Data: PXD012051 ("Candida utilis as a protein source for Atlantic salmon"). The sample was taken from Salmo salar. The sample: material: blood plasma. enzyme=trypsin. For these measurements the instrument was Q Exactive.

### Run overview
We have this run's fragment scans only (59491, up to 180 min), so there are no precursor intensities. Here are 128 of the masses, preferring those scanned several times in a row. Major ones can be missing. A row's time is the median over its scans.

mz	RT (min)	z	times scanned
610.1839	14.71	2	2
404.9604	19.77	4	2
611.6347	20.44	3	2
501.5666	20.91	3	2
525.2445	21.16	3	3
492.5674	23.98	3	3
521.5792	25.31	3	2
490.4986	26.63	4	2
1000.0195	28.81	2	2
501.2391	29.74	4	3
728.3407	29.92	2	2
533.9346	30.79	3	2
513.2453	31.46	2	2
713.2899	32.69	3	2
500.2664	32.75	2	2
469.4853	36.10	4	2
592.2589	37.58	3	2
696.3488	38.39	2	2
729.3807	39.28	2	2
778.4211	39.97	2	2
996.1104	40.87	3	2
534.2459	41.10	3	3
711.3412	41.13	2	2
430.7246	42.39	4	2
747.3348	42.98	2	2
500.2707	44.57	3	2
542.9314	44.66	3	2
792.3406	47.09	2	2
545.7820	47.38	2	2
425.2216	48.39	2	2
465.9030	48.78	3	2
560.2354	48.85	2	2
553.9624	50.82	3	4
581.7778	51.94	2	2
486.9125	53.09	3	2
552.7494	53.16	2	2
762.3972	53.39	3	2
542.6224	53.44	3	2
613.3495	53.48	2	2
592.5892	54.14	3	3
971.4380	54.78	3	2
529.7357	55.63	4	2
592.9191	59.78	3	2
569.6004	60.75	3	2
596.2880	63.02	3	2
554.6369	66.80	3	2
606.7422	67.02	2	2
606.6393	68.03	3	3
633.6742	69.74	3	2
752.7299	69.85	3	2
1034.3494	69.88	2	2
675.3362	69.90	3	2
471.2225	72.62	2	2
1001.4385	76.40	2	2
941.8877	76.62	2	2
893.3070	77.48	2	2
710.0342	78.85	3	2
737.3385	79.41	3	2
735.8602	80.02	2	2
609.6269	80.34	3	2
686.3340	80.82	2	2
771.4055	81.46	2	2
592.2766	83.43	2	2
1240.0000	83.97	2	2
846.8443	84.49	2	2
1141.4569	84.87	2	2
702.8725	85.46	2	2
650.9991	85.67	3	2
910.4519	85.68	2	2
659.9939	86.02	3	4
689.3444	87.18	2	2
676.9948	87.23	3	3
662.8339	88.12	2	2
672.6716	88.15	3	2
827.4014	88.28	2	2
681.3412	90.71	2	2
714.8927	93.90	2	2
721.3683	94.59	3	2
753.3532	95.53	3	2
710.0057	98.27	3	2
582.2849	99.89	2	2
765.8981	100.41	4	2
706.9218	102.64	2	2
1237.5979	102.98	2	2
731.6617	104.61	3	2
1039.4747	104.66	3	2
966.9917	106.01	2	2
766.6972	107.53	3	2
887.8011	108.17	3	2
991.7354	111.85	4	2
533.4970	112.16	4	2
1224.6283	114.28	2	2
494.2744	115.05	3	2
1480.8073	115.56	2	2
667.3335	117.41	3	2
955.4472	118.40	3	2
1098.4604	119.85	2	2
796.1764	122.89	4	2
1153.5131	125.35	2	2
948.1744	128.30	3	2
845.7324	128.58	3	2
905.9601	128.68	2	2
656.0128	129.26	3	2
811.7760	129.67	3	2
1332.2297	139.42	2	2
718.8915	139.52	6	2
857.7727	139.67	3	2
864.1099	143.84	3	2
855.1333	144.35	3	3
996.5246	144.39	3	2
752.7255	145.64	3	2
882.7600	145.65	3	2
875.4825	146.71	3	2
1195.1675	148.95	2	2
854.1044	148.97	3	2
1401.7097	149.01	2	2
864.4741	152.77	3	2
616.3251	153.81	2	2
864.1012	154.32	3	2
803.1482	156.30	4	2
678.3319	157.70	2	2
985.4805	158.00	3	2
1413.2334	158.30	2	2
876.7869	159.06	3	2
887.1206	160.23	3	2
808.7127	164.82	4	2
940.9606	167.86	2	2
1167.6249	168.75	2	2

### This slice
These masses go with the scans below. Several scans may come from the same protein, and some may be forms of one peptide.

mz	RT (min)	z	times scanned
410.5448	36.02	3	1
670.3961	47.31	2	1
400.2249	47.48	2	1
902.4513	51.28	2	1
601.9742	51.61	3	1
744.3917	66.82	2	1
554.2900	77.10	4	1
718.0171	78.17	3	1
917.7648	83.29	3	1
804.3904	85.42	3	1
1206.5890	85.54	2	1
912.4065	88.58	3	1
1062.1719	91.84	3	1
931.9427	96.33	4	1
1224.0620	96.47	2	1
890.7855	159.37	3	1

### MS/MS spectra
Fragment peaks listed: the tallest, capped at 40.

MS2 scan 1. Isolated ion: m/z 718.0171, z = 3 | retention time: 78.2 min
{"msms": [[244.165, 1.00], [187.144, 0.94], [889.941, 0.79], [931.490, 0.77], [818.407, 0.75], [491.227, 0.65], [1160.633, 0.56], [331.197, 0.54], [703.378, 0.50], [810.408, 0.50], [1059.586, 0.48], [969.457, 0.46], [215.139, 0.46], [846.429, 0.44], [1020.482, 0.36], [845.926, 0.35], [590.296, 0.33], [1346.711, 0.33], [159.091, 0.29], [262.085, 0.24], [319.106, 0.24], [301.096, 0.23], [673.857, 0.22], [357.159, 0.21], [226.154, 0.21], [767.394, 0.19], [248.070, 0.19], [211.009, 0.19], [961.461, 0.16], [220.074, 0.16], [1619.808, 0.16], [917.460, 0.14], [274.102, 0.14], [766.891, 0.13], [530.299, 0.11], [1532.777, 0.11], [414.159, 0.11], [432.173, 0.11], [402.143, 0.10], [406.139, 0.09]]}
Identified fragments: imm(W) = 159.091 | a2 = 187.144 | b2 = 215.139 | internal-C[+57.0215]S-CO = 220.074 | y2-H2O = 226.154 | y2 = 244.165 | internal-C[+57.0215]S = 248.070 | internal-TC[+57.0215] = 262.085 | internal-SGE = 274.102 | internal-C[+57.0215]SA-H2O = 301.096 | internal-C[+57.0215]SA = 319.106 | y3 = 331.197 | b3-H2O = 357.159 | internal-C[+57.0215]SAS = 406.139 | y4 = 491.227 | y9^2 = 530.299 | y5 = 590.296 | y11^2 = 673.857 | y6 = 703.378 | y13^2 = 766.891 | y13^2+i = 767.394 | y14^2 = 810.408 | y7 = 818.407 | y15^2 = 845.926 | y15^2+i = 846.429 | y8 = 931.490 | y17^2 = 969.457 | y9 = 1059.586 | y10 = 1160.633 | y11 = 1346.711 | y13 = 1532.777 | y14 = 1619.808
Likeliest peptide: ITC[+57.0215]SASGEWTKLDLVC[+57.0215]SPK, 0.99
Source protein: Beta-2-glycoprotein 1 (LOC106585643, A0A1S3PIP9)

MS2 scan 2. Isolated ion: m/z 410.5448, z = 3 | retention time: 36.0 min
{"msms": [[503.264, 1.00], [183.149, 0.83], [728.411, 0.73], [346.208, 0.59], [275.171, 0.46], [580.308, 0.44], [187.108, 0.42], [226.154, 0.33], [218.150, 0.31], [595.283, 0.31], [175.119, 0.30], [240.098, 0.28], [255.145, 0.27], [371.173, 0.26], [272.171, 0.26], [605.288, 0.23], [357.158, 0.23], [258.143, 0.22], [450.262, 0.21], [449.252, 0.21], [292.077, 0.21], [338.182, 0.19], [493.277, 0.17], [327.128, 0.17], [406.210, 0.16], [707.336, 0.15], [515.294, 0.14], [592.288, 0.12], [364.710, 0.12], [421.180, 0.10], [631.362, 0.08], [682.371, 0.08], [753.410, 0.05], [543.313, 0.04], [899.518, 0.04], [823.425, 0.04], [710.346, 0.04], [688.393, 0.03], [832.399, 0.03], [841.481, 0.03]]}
Identified fragments: y2-NH3 = 258.143 | y2 = 275.171 | b2 = 292.077 | internal-PMQ = 357.158 | y6^2 = 364.710 | internal-C[+57.0215]PL = 371.173 | y3 = 406.210 | y4 = 503.264 | y5 = 631.362 | b6-NH3 = 710.346 | y6 = 728.411
Likeliest peptide: MC[+57.0215]PLPKPMQK, 0.99
Source protein: Beta-2-glycoprotein 1 (LOC106585643, A0A1S3PIP9)

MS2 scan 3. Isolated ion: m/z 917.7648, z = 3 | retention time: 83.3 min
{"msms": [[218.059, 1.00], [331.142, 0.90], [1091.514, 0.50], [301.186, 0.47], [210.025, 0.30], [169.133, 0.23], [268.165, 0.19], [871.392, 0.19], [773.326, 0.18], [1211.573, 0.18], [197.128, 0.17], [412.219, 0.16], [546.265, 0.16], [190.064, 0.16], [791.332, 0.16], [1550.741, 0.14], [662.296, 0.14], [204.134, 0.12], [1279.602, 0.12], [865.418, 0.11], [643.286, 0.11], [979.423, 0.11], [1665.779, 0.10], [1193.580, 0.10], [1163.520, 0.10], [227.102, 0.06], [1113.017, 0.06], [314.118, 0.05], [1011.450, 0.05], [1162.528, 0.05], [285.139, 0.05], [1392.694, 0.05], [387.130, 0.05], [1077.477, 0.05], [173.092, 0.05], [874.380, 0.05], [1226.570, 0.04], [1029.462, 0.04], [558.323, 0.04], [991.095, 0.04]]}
Identified fragments: internal-PV-CO = 169.133 | a2 = 190.064 | internal-PV = 197.128 | y2 = 204.134 | b2 = 218.059 | internal-PE = 227.102 | internal-GIP = 268.165 | y3 = 301.186 | b3 = 331.142 | internal-PEC[+57.0215] = 387.130 | y4-H2O = 412.219 | y9^2 = 546.265 | y5 = 558.323 | internal-PVASQC[+57.0215] = 643.286 | internal-PEC[+57.0215]FK = 662.296 | internal-PEC[+57.0215]FKE = 791.332 | y7 = 865.418 | y19^2 = 1077.477 | y9 = 1091.514 | y20^2 = 1113.017 | y21^2 = 1162.528 | y11 = 1279.602 | y12 = 1392.694 | y14 = 1550.741 | y15 = 1665.779
Likeliest peptide: C[+57.0215]GIPVASQC[+57.0215]IDGTLSTPEC[+57.0215]FKEPGK, 0.99
Source protein: Beta-2-glycoprotein 1 (LOC106585643, A0A1S3PIP9)

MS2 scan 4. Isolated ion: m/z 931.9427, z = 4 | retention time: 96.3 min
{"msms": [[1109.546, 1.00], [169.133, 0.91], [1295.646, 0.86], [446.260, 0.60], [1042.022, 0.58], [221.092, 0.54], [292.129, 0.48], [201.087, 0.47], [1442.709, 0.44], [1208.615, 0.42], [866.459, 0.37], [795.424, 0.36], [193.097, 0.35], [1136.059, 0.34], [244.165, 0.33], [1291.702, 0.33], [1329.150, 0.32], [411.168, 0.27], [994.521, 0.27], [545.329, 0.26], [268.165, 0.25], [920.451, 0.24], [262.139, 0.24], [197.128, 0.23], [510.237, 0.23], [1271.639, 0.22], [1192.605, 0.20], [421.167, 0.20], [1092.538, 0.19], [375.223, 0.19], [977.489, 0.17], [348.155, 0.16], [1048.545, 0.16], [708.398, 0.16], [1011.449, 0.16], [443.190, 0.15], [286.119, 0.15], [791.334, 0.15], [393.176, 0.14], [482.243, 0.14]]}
Identified fragments: y2 = 244.165 | a3 = 286.119 | b4 = 411.168 | a5 = 482.243 | b5 = 510.237 | y11 = 1291.702
Likeliest peptide: C[+39.9949]GIPVASQC[+57.0215]IDGTLSTPEC[+57.0215]FKEPGKMEYTLKPK, 0.35
Source protein: Beta-2-glycoprotein 1 (LOC106585643, A0A1S3PIP9), if the peptide is right

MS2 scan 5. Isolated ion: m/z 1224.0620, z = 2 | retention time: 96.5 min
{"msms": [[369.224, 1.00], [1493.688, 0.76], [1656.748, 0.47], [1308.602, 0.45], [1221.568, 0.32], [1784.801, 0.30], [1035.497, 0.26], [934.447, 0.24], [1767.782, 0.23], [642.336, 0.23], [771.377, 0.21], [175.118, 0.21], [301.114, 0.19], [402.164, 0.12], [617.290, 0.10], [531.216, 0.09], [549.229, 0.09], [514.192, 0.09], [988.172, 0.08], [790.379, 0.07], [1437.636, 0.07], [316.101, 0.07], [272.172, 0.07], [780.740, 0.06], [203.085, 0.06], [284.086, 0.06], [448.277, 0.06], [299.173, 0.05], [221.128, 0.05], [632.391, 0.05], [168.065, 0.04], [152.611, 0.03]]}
Identified fragments: y1 = 175.118 | a2 = 221.128 | y2 = 272.172 | internal-GNE = 301.114 | y3 = 369.224 | internal-TGNE = 402.164 | b5-H2O = 531.216 | b5 = 549.229 | y5 = 642.336 | y6 = 771.377 | b7 = 790.379 | y7 = 934.447 | y8 = 1035.497 | y9 = 1221.568 | y10 = 1308.602 | y12 = 1493.688 | y13 = 1656.748 | y14-NH3 = 1767.782 | y14 = 1784.801
Likeliest peptide: FTGNEIQYGQSWTYEC[+57.0215]LPPR picked at isotope +1, 0.90
Source protein: Beta-2-glycoprotein 1 (LOC106585643, A0A1S3PIP9)

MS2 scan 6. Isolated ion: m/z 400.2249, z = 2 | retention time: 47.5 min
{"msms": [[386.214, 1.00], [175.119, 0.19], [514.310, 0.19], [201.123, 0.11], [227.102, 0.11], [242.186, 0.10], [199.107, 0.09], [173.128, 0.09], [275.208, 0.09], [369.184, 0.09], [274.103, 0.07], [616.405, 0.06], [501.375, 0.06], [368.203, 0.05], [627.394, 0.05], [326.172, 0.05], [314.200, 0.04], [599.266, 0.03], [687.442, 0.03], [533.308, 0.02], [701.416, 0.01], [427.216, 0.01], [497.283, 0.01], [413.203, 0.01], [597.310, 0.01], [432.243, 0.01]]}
Identified fragments: y1 = 175.119 | b4-NH3^2 = 199.107 | internal-LK = 242.186 | y5^2 = 314.200 | y3-H2O = 368.203 | y3-NH3 = 369.184 | y3 = 386.214 | y4-NH3 = 497.283 | y4 = 514.310 | y5 = 627.394
Likeliest peptide: GDLKPNR, 0.98
Source protein: Beta-2-glycoprotein 1 (LOC106585643, A0A1S3PIP9)

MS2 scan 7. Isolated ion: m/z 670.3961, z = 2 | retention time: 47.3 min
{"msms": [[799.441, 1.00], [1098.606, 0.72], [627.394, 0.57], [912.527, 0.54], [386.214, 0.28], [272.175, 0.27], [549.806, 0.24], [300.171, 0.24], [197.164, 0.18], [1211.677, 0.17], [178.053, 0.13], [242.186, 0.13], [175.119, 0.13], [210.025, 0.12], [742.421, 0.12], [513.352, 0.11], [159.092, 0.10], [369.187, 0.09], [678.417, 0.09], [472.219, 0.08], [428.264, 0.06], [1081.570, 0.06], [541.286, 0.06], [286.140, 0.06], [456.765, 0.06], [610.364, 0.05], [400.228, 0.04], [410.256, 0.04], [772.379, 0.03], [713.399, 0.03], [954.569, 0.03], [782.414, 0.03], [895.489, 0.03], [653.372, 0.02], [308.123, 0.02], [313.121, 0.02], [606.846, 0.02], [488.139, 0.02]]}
Against scan 6, the neutral mass is about 540.34 Da heavier. The peaks in common include scan 6's y1, y3 and y5.
Identified fragments: imm(W) = 159.092 | y1 = 175.119 | b2 = 242.186 | internal-IW-CO = 272.175 | internal-IGD = 286.140 | internal-IW = 300.171 | y3-NH3 = 369.187 | y3 = 386.214 | y7^2 = 400.228 | b3-H2O = 410.256 | b3 = 428.264 | y8^2 = 456.765 | internal-WIGD = 472.219 | y9-NH3^2 = 541.286 | y9^2 = 549.806 | y5-NH3 = 610.364 | y5 = 627.394 | b6 = 713.399 | y6 = 742.421 | y7-NH3 = 782.414 | y7 = 799.441 | y8-NH3 = 895.489 | y8 = 912.527 | b8 = 954.569 | y9-NH3 = 1081.570 | y9 = 1098.606 | y10 = 1211.677
Likeliest peptide: KIWIGDLKPNR, 0.99
Source protein: Beta-2-glycoprotein 1 (LOC106585643, A0A1S3PIP9)

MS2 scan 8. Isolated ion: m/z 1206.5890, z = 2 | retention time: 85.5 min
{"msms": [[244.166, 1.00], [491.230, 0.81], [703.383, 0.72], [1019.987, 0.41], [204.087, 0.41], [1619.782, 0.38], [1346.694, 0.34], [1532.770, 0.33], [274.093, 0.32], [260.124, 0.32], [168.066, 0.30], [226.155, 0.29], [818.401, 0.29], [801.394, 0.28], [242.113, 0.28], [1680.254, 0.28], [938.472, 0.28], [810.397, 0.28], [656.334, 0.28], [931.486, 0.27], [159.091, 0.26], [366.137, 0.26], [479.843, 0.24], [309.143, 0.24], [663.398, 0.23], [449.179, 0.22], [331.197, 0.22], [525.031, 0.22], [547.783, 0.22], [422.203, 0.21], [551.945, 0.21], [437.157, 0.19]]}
Identified fragments: imm(W) = 159.091 | y2-H2O = 226.155 | b3-H2O = 242.113 | y2 = 244.166 | b3 = 260.124 | y3 = 331.197 | y4 = 491.230 | y6 = 703.383 | y7-NH3 = 801.394 | y14^2 = 810.397 | y7 = 818.401 | y8 = 931.486 | y18^2 = 1019.987 | y11 = 1346.694 | y13 = 1532.770 | y14 = 1619.782
Likeliest peptide: TASITC[+57.0215]SASGEWTKLDLVC[+57.0215]SPK picked at isotope +1, 0.99
Source protein: a variant or close relative of Beta-2-glycoprotein 1 (LOC106585643, A0A1S3PIP9)

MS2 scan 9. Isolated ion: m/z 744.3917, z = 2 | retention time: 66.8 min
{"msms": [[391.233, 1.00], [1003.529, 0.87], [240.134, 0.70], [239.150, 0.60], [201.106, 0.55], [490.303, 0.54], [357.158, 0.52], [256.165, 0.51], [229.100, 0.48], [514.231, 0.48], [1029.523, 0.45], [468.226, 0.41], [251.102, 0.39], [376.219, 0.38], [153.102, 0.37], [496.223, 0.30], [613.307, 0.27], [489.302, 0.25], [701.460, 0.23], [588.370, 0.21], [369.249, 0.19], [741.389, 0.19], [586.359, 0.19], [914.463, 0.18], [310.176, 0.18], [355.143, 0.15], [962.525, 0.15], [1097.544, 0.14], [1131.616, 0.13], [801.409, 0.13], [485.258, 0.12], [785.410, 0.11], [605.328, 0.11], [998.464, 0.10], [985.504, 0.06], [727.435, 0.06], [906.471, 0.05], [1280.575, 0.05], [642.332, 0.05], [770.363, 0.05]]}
Identified fragments: a2 = 201.106 | b2 = 229.100 | b3 = 357.158 | y3 = 391.233 | b4-NH3 = 468.226 | b4 = 485.258 | y4 = 490.303 | internal-PGMID = 514.231 | y5 = 605.328 | b7 = 770.363 | y8 = 906.471 | y9-H2O = 985.504 | b9 = 998.464 | y9 = 1003.529 | b10 = 1097.544 | y10 = 1131.616
Likeliest peptide: PMQKPGMIDVPFK, 0.99
Source protein: Beta-2-glycoprotein 1 (LOC106585643, A0A1S3PIP9)

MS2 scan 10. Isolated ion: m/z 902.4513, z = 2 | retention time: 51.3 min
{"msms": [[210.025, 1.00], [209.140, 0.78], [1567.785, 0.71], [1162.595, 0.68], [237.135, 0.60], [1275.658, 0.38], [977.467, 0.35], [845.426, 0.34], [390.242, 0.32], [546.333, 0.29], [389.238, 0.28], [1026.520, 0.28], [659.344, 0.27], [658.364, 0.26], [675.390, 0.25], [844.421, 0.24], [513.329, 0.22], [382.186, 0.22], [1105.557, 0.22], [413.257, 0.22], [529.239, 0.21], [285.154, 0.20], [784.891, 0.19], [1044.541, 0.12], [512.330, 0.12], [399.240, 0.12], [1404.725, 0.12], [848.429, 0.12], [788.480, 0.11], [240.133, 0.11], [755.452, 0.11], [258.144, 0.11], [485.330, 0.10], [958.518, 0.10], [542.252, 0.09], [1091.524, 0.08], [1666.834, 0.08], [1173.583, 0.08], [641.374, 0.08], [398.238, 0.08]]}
Identified fragments: a2 = 209.140 | b2 = 237.135 | internal-KE-H2O = 240.133 | internal-KE = 258.144 | b3-H2O = 382.186 | b4 = 529.239 | y7 = 848.429 | y8 = 977.467 | y9 = 1105.557 | y10 = 1162.595 | y11 = 1275.658 | y12 = 1404.725 | y13 = 1567.785 | y14 = 1666.834
Likeliest peptide: HVYEIGKEVTLAC[+57.0215]ER, 0.90
Source protein: a variant or close relative of Beta-2-glycoprotein 1 (LOC106585643, A0A1S3PIP9)

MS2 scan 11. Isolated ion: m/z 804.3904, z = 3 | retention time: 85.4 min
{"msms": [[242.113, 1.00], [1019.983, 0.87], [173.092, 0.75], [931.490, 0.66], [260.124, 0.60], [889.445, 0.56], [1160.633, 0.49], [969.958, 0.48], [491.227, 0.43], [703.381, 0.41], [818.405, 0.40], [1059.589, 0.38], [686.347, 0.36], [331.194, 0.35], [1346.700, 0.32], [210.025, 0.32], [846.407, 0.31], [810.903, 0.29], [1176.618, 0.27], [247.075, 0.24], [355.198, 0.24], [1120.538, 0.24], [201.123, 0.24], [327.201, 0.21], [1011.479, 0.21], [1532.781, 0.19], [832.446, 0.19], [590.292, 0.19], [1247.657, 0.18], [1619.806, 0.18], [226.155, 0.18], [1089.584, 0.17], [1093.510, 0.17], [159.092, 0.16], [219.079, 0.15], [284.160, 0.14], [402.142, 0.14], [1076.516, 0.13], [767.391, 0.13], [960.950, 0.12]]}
Compared with scan 1, this peptide measures about 259.12 Da heavier. Shared peaks include that scan's y6, y7, y8, y9, y10, y11, y13 and y14.
Identified fragments: imm(W) = 159.092 | b2 = 173.092 | internal-SI = 201.123 | y2-H2O = 226.155 | b3-H2O = 242.113 | b3 = 260.124 | y3 = 331.194 | b4-H2O = 355.198 | y4 = 491.227 | y5 = 590.292 | y6-NH3 = 686.347 | y6 = 703.381 | y7 = 818.405 | y16^2 = 889.445 | y8 = 931.490 | y17-NH3^2 = 960.950 | y18-NH3^2 = 1011.479 | y18^2 = 1019.983 | y9 = 1059.589 | y19^2 = 1076.516 | y10 = 1160.633 | y11 = 1346.700 | y13 = 1532.781 | y14 = 1619.806
Likeliest peptide: TASITC[+57.0215]SASGEWTKLDLVC[+57.0215]SPK, 0.99
Source protein: a variant or close relative of Beta-2-glycoprotein 1 (LOC106585643, A0A1S3PIP9)

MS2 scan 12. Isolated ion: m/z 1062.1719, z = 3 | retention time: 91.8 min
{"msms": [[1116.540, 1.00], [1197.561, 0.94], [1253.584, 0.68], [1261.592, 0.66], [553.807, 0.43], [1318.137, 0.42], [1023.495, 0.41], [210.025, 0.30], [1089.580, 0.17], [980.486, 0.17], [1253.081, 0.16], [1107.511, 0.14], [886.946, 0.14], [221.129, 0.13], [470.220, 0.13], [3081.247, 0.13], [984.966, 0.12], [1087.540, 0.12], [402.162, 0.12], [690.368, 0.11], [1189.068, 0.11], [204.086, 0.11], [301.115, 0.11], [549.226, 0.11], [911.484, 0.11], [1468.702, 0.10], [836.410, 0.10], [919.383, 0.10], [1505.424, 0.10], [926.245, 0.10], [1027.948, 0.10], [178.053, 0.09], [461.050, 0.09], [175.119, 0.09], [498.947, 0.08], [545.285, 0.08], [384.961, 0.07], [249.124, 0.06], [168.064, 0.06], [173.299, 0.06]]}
Identified fragments: y1 = 175.119 | a2 = 221.129 | b2 = 249.124 | internal-GNE = 301.115 | internal-TGNE = 402.162 | y10-NH3^2 = 545.285 | b5 = 549.226 | y10^2 = 553.807 | y12^2 = 690.368 | y14^2 = 836.410 | y15^2 = 886.946 | y17^2 = 1023.495 | y18^2 = 1087.540 | y10-NH3 = 1089.580 | y19-NH3^2 = 1107.511 | y20-NH3^2 = 1189.068 | y20^2 = 1197.561 | y21-NH3^2 = 1253.081 | y21-NH3^2+i = 1253.584 | y21^2 = 1261.592 | y22^2 = 1318.137
Likeliest peptide: FTGNEIQYGQSWTYEC[+57.0215]LPPRAPIGNER picked at isotope +1, 0.80; FTGDEIQYGQSWTYEC[+57.0215]LPPRAPIGNER, 0.05
Different peptides fit this precursor.

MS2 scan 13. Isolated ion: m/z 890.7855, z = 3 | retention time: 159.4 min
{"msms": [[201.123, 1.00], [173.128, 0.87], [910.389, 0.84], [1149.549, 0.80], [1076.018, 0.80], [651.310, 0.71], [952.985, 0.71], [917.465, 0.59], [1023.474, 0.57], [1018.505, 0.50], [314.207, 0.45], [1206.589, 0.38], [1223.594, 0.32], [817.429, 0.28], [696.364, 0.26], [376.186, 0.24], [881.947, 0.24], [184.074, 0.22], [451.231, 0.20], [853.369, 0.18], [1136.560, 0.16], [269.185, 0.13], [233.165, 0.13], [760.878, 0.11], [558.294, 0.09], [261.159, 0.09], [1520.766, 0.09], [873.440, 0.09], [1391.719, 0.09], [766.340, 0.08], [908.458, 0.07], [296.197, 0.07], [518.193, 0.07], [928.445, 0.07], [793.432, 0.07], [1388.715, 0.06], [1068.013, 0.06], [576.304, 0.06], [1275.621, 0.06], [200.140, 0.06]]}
Identified fragments: none made
Likeliest peptide: no confident match

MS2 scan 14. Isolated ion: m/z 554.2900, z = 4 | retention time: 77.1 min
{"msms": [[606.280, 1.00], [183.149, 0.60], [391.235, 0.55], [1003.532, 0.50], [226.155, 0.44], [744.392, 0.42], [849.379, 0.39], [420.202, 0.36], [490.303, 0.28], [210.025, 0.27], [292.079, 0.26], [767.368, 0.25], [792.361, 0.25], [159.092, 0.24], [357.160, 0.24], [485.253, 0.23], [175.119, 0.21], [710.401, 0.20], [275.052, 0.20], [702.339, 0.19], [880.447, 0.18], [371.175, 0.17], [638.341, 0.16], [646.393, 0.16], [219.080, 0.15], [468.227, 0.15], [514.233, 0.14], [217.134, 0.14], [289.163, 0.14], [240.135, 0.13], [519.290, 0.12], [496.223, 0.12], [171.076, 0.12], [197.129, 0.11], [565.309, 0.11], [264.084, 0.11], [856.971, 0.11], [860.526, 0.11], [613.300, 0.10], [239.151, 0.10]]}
Against scan 9, the neutral mass is about 726.36 Da heavier. Shared peaks include scan 9's y3, y4 and y9.
Identified fragments: a2 = 264.084 | b2 = 292.079 | internal-PMQ = 357.160 | internal-C[+57.0215]PL = 371.175 | y3 = 391.235 | internal-C[+57.0215]PLP = 468.227 | internal-KPMQ = 485.253 | y4 = 490.303 | internal-PGMID = 514.233 | internal-PGMIDV = 613.300 | internal-PKPMQK = 710.401 | y13^2 = 744.392 | y15^2 = 856.971 | y9 = 1003.532
Likeliest peptide: MC[+57.0215]PLPKPMQKPGMIDVPFK, 0.90
Source protein: Beta-2-glycoprotein 1 (LOC106585643, A0A1S3PIP9)

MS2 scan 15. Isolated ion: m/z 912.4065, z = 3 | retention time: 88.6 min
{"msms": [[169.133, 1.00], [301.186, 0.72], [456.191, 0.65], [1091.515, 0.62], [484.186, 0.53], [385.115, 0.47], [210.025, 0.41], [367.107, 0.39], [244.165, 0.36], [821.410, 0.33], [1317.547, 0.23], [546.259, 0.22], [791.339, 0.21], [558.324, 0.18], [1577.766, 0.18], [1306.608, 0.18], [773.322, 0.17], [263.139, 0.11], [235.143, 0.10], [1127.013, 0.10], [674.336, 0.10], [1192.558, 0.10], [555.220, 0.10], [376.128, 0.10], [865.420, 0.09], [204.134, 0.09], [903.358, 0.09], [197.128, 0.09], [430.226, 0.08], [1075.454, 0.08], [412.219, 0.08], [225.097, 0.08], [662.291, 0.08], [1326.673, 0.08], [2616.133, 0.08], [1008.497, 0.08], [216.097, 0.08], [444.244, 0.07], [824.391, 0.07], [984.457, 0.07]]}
Identified fragments: internal-PV-CO = 169.133 | internal-PV = 197.128 | y2 = 204.134 | internal-SQ = 216.097 | y3 = 301.186 | b4-H2O = 367.107 | internal-SQC[+57.0215] = 376.128 | b4 = 385.115 | y4-H2O = 412.219 | y4 = 430.226 | a5 = 456.191 | b5 = 484.186 | y9^2 = 546.259 | b6 = 555.220 | y5 = 558.324 | internal-PEC[+57.0215]FK = 662.291 | internal-PEC[+57.0215]FKE = 791.339 | y7 = 865.420 | y9 = 1091.515 | y10 = 1192.558 | y11 = 1306.608 | y14 = 1577.766
Likeliest peptide: C[+39.9949]GSPVASQC[+57.0215]IDGTLNTPEC[+57.0215]FKEPGK, 0.70
Source protein: a variant or close relative of Beta-2-glycoprotein 1 (LOC106585643, A0A1S3PIP9), if the peptide is right

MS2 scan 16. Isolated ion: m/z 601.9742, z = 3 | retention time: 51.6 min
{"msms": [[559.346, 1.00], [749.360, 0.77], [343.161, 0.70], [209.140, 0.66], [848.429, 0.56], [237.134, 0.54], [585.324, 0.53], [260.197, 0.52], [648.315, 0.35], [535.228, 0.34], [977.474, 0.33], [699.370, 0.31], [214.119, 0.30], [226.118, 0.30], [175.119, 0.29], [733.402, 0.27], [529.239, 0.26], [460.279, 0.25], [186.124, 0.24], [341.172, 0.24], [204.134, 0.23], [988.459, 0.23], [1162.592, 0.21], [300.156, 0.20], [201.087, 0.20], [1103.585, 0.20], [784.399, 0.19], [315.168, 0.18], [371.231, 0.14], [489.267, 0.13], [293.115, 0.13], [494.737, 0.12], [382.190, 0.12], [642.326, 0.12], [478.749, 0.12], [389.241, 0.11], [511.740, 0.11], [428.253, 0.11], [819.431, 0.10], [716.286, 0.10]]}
The same neutral mass as scan 10, at another charge and at about the same time. The peaks in common include scan 10's b2, b4, y7, y8 and y10.
Identified fragments: y1 = 175.119 | internal-GK = 186.124 | a2 = 209.140 | b2 = 237.134 | internal-YE = 293.115 | internal-EIG = 300.156 | internal-GKE = 315.168 | b6-H2O^2 = 341.172 | b3-H2O = 382.190 | internal-EIGK = 428.253 | b8^2 = 478.749 | b4 = 529.239 | y4 = 535.228 | b5 = 642.326 | y5 = 648.315 | y6 = 749.360 | y13^2 = 784.399 | y7 = 848.429 | y8 = 977.474 | y10 = 1162.592
Likeliest peptide: HVYEIGKEVTLAC[+57.0215]ER, 0.99
Source protein: a variant or close relative of Beta-2-glycoprotein 1 (LOC106585643, A0A1S3PIP9)

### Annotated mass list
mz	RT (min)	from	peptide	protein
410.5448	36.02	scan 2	MC[+57.0215]PLPKPMQK	Beta-2-glycoprotein 1 (A0A1S3PIP9)
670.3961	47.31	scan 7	KIWIGDLKPNR	Beta-2-glycoprotein 1 (A0A1S3PIP9)
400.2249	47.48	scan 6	GDLKPNR	Beta-2-glycoprotein 1 (A0A1S3PIP9)
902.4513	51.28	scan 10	HVYEIGKEVTLAC[+57.0215]ER	a variant or close relative of Beta-2-glycoprotein 1 (A0A1S3PIP9)
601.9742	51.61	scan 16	HVYEIGKEVTLAC[+57.0215]ER	a variant or close relative of Beta-2-glycoprotein 1 (A0A1S3PIP9)
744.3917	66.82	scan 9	PMQKPGMIDVPFK	Beta-2-glycoprotein 1 (A0A1S3PIP9)
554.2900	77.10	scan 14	MC[+57.0215]PLPKPMQKPGMIDVPFK	Beta-2-glycoprotein 1 (A0A1S3PIP9)
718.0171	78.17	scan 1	ITC[+57.0215]SASGEWTKLDLVC[+57.0215]SPK	Beta-2-glycoprotein 1 (A0A1S3PIP9)
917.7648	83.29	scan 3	C[+57.0215]GIPVASQC[+57.0215]IDGTLSTPEC[+57.0215]FKEPGK	Beta-2-glycoprotein 1 (A0A1S3PIP9)
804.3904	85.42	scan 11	TASITC[+57.0215]SASGEWTKLDLVC[+57.0215]SPK	a variant or close relative of Beta-2-glycoprotein 1 (A0A1S3PIP9)
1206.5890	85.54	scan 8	TASITC[+57.0215]SASGEWTKLDLVC[+57.0215]SPK picked at isotope +1	a variant or close relative of Beta-2-glycoprotein 1 (A0A1S3PIP9)
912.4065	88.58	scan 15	C[+39.9949]GSPVASQC[+57.0215]IDGTLNTPEC[+57.0215]FKEPGK (uncertain)	a variant or close relative of Beta-2-glycoprotein 1 (A0A1S3PIP9), if the peptide is right
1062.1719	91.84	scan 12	FTGNEIQYGQSWTYEC[+57.0215]LPPRAPIGNER picked at isotope +1 (uncertain)	-
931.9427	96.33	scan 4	C[+39.9949]GIPVASQC[+57.0215]IDGTLSTPEC[+57.0215]FKEPGKMEYTLKPK (only a guess)	Beta-2-glycoprotein 1 (A0A1S3PIP9), if the peptide is right
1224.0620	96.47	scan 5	FTGNEIQYGQSWTYEC[+57.0215]LPPR picked at isotope +1	Beta-2-glycoprotein 1 (A0A1S3PIP9)
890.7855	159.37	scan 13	no label	-

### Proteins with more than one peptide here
- Scans 1, 2, 3, 5, 6, 7, 8, 9, 10, 11, 14 and 16: 10 peptides of Beta-2-glycoprotein 1 (LOC106585643, A0A1S3PIP9) or of its close relatives. Scans 4 and 15 may belong here too.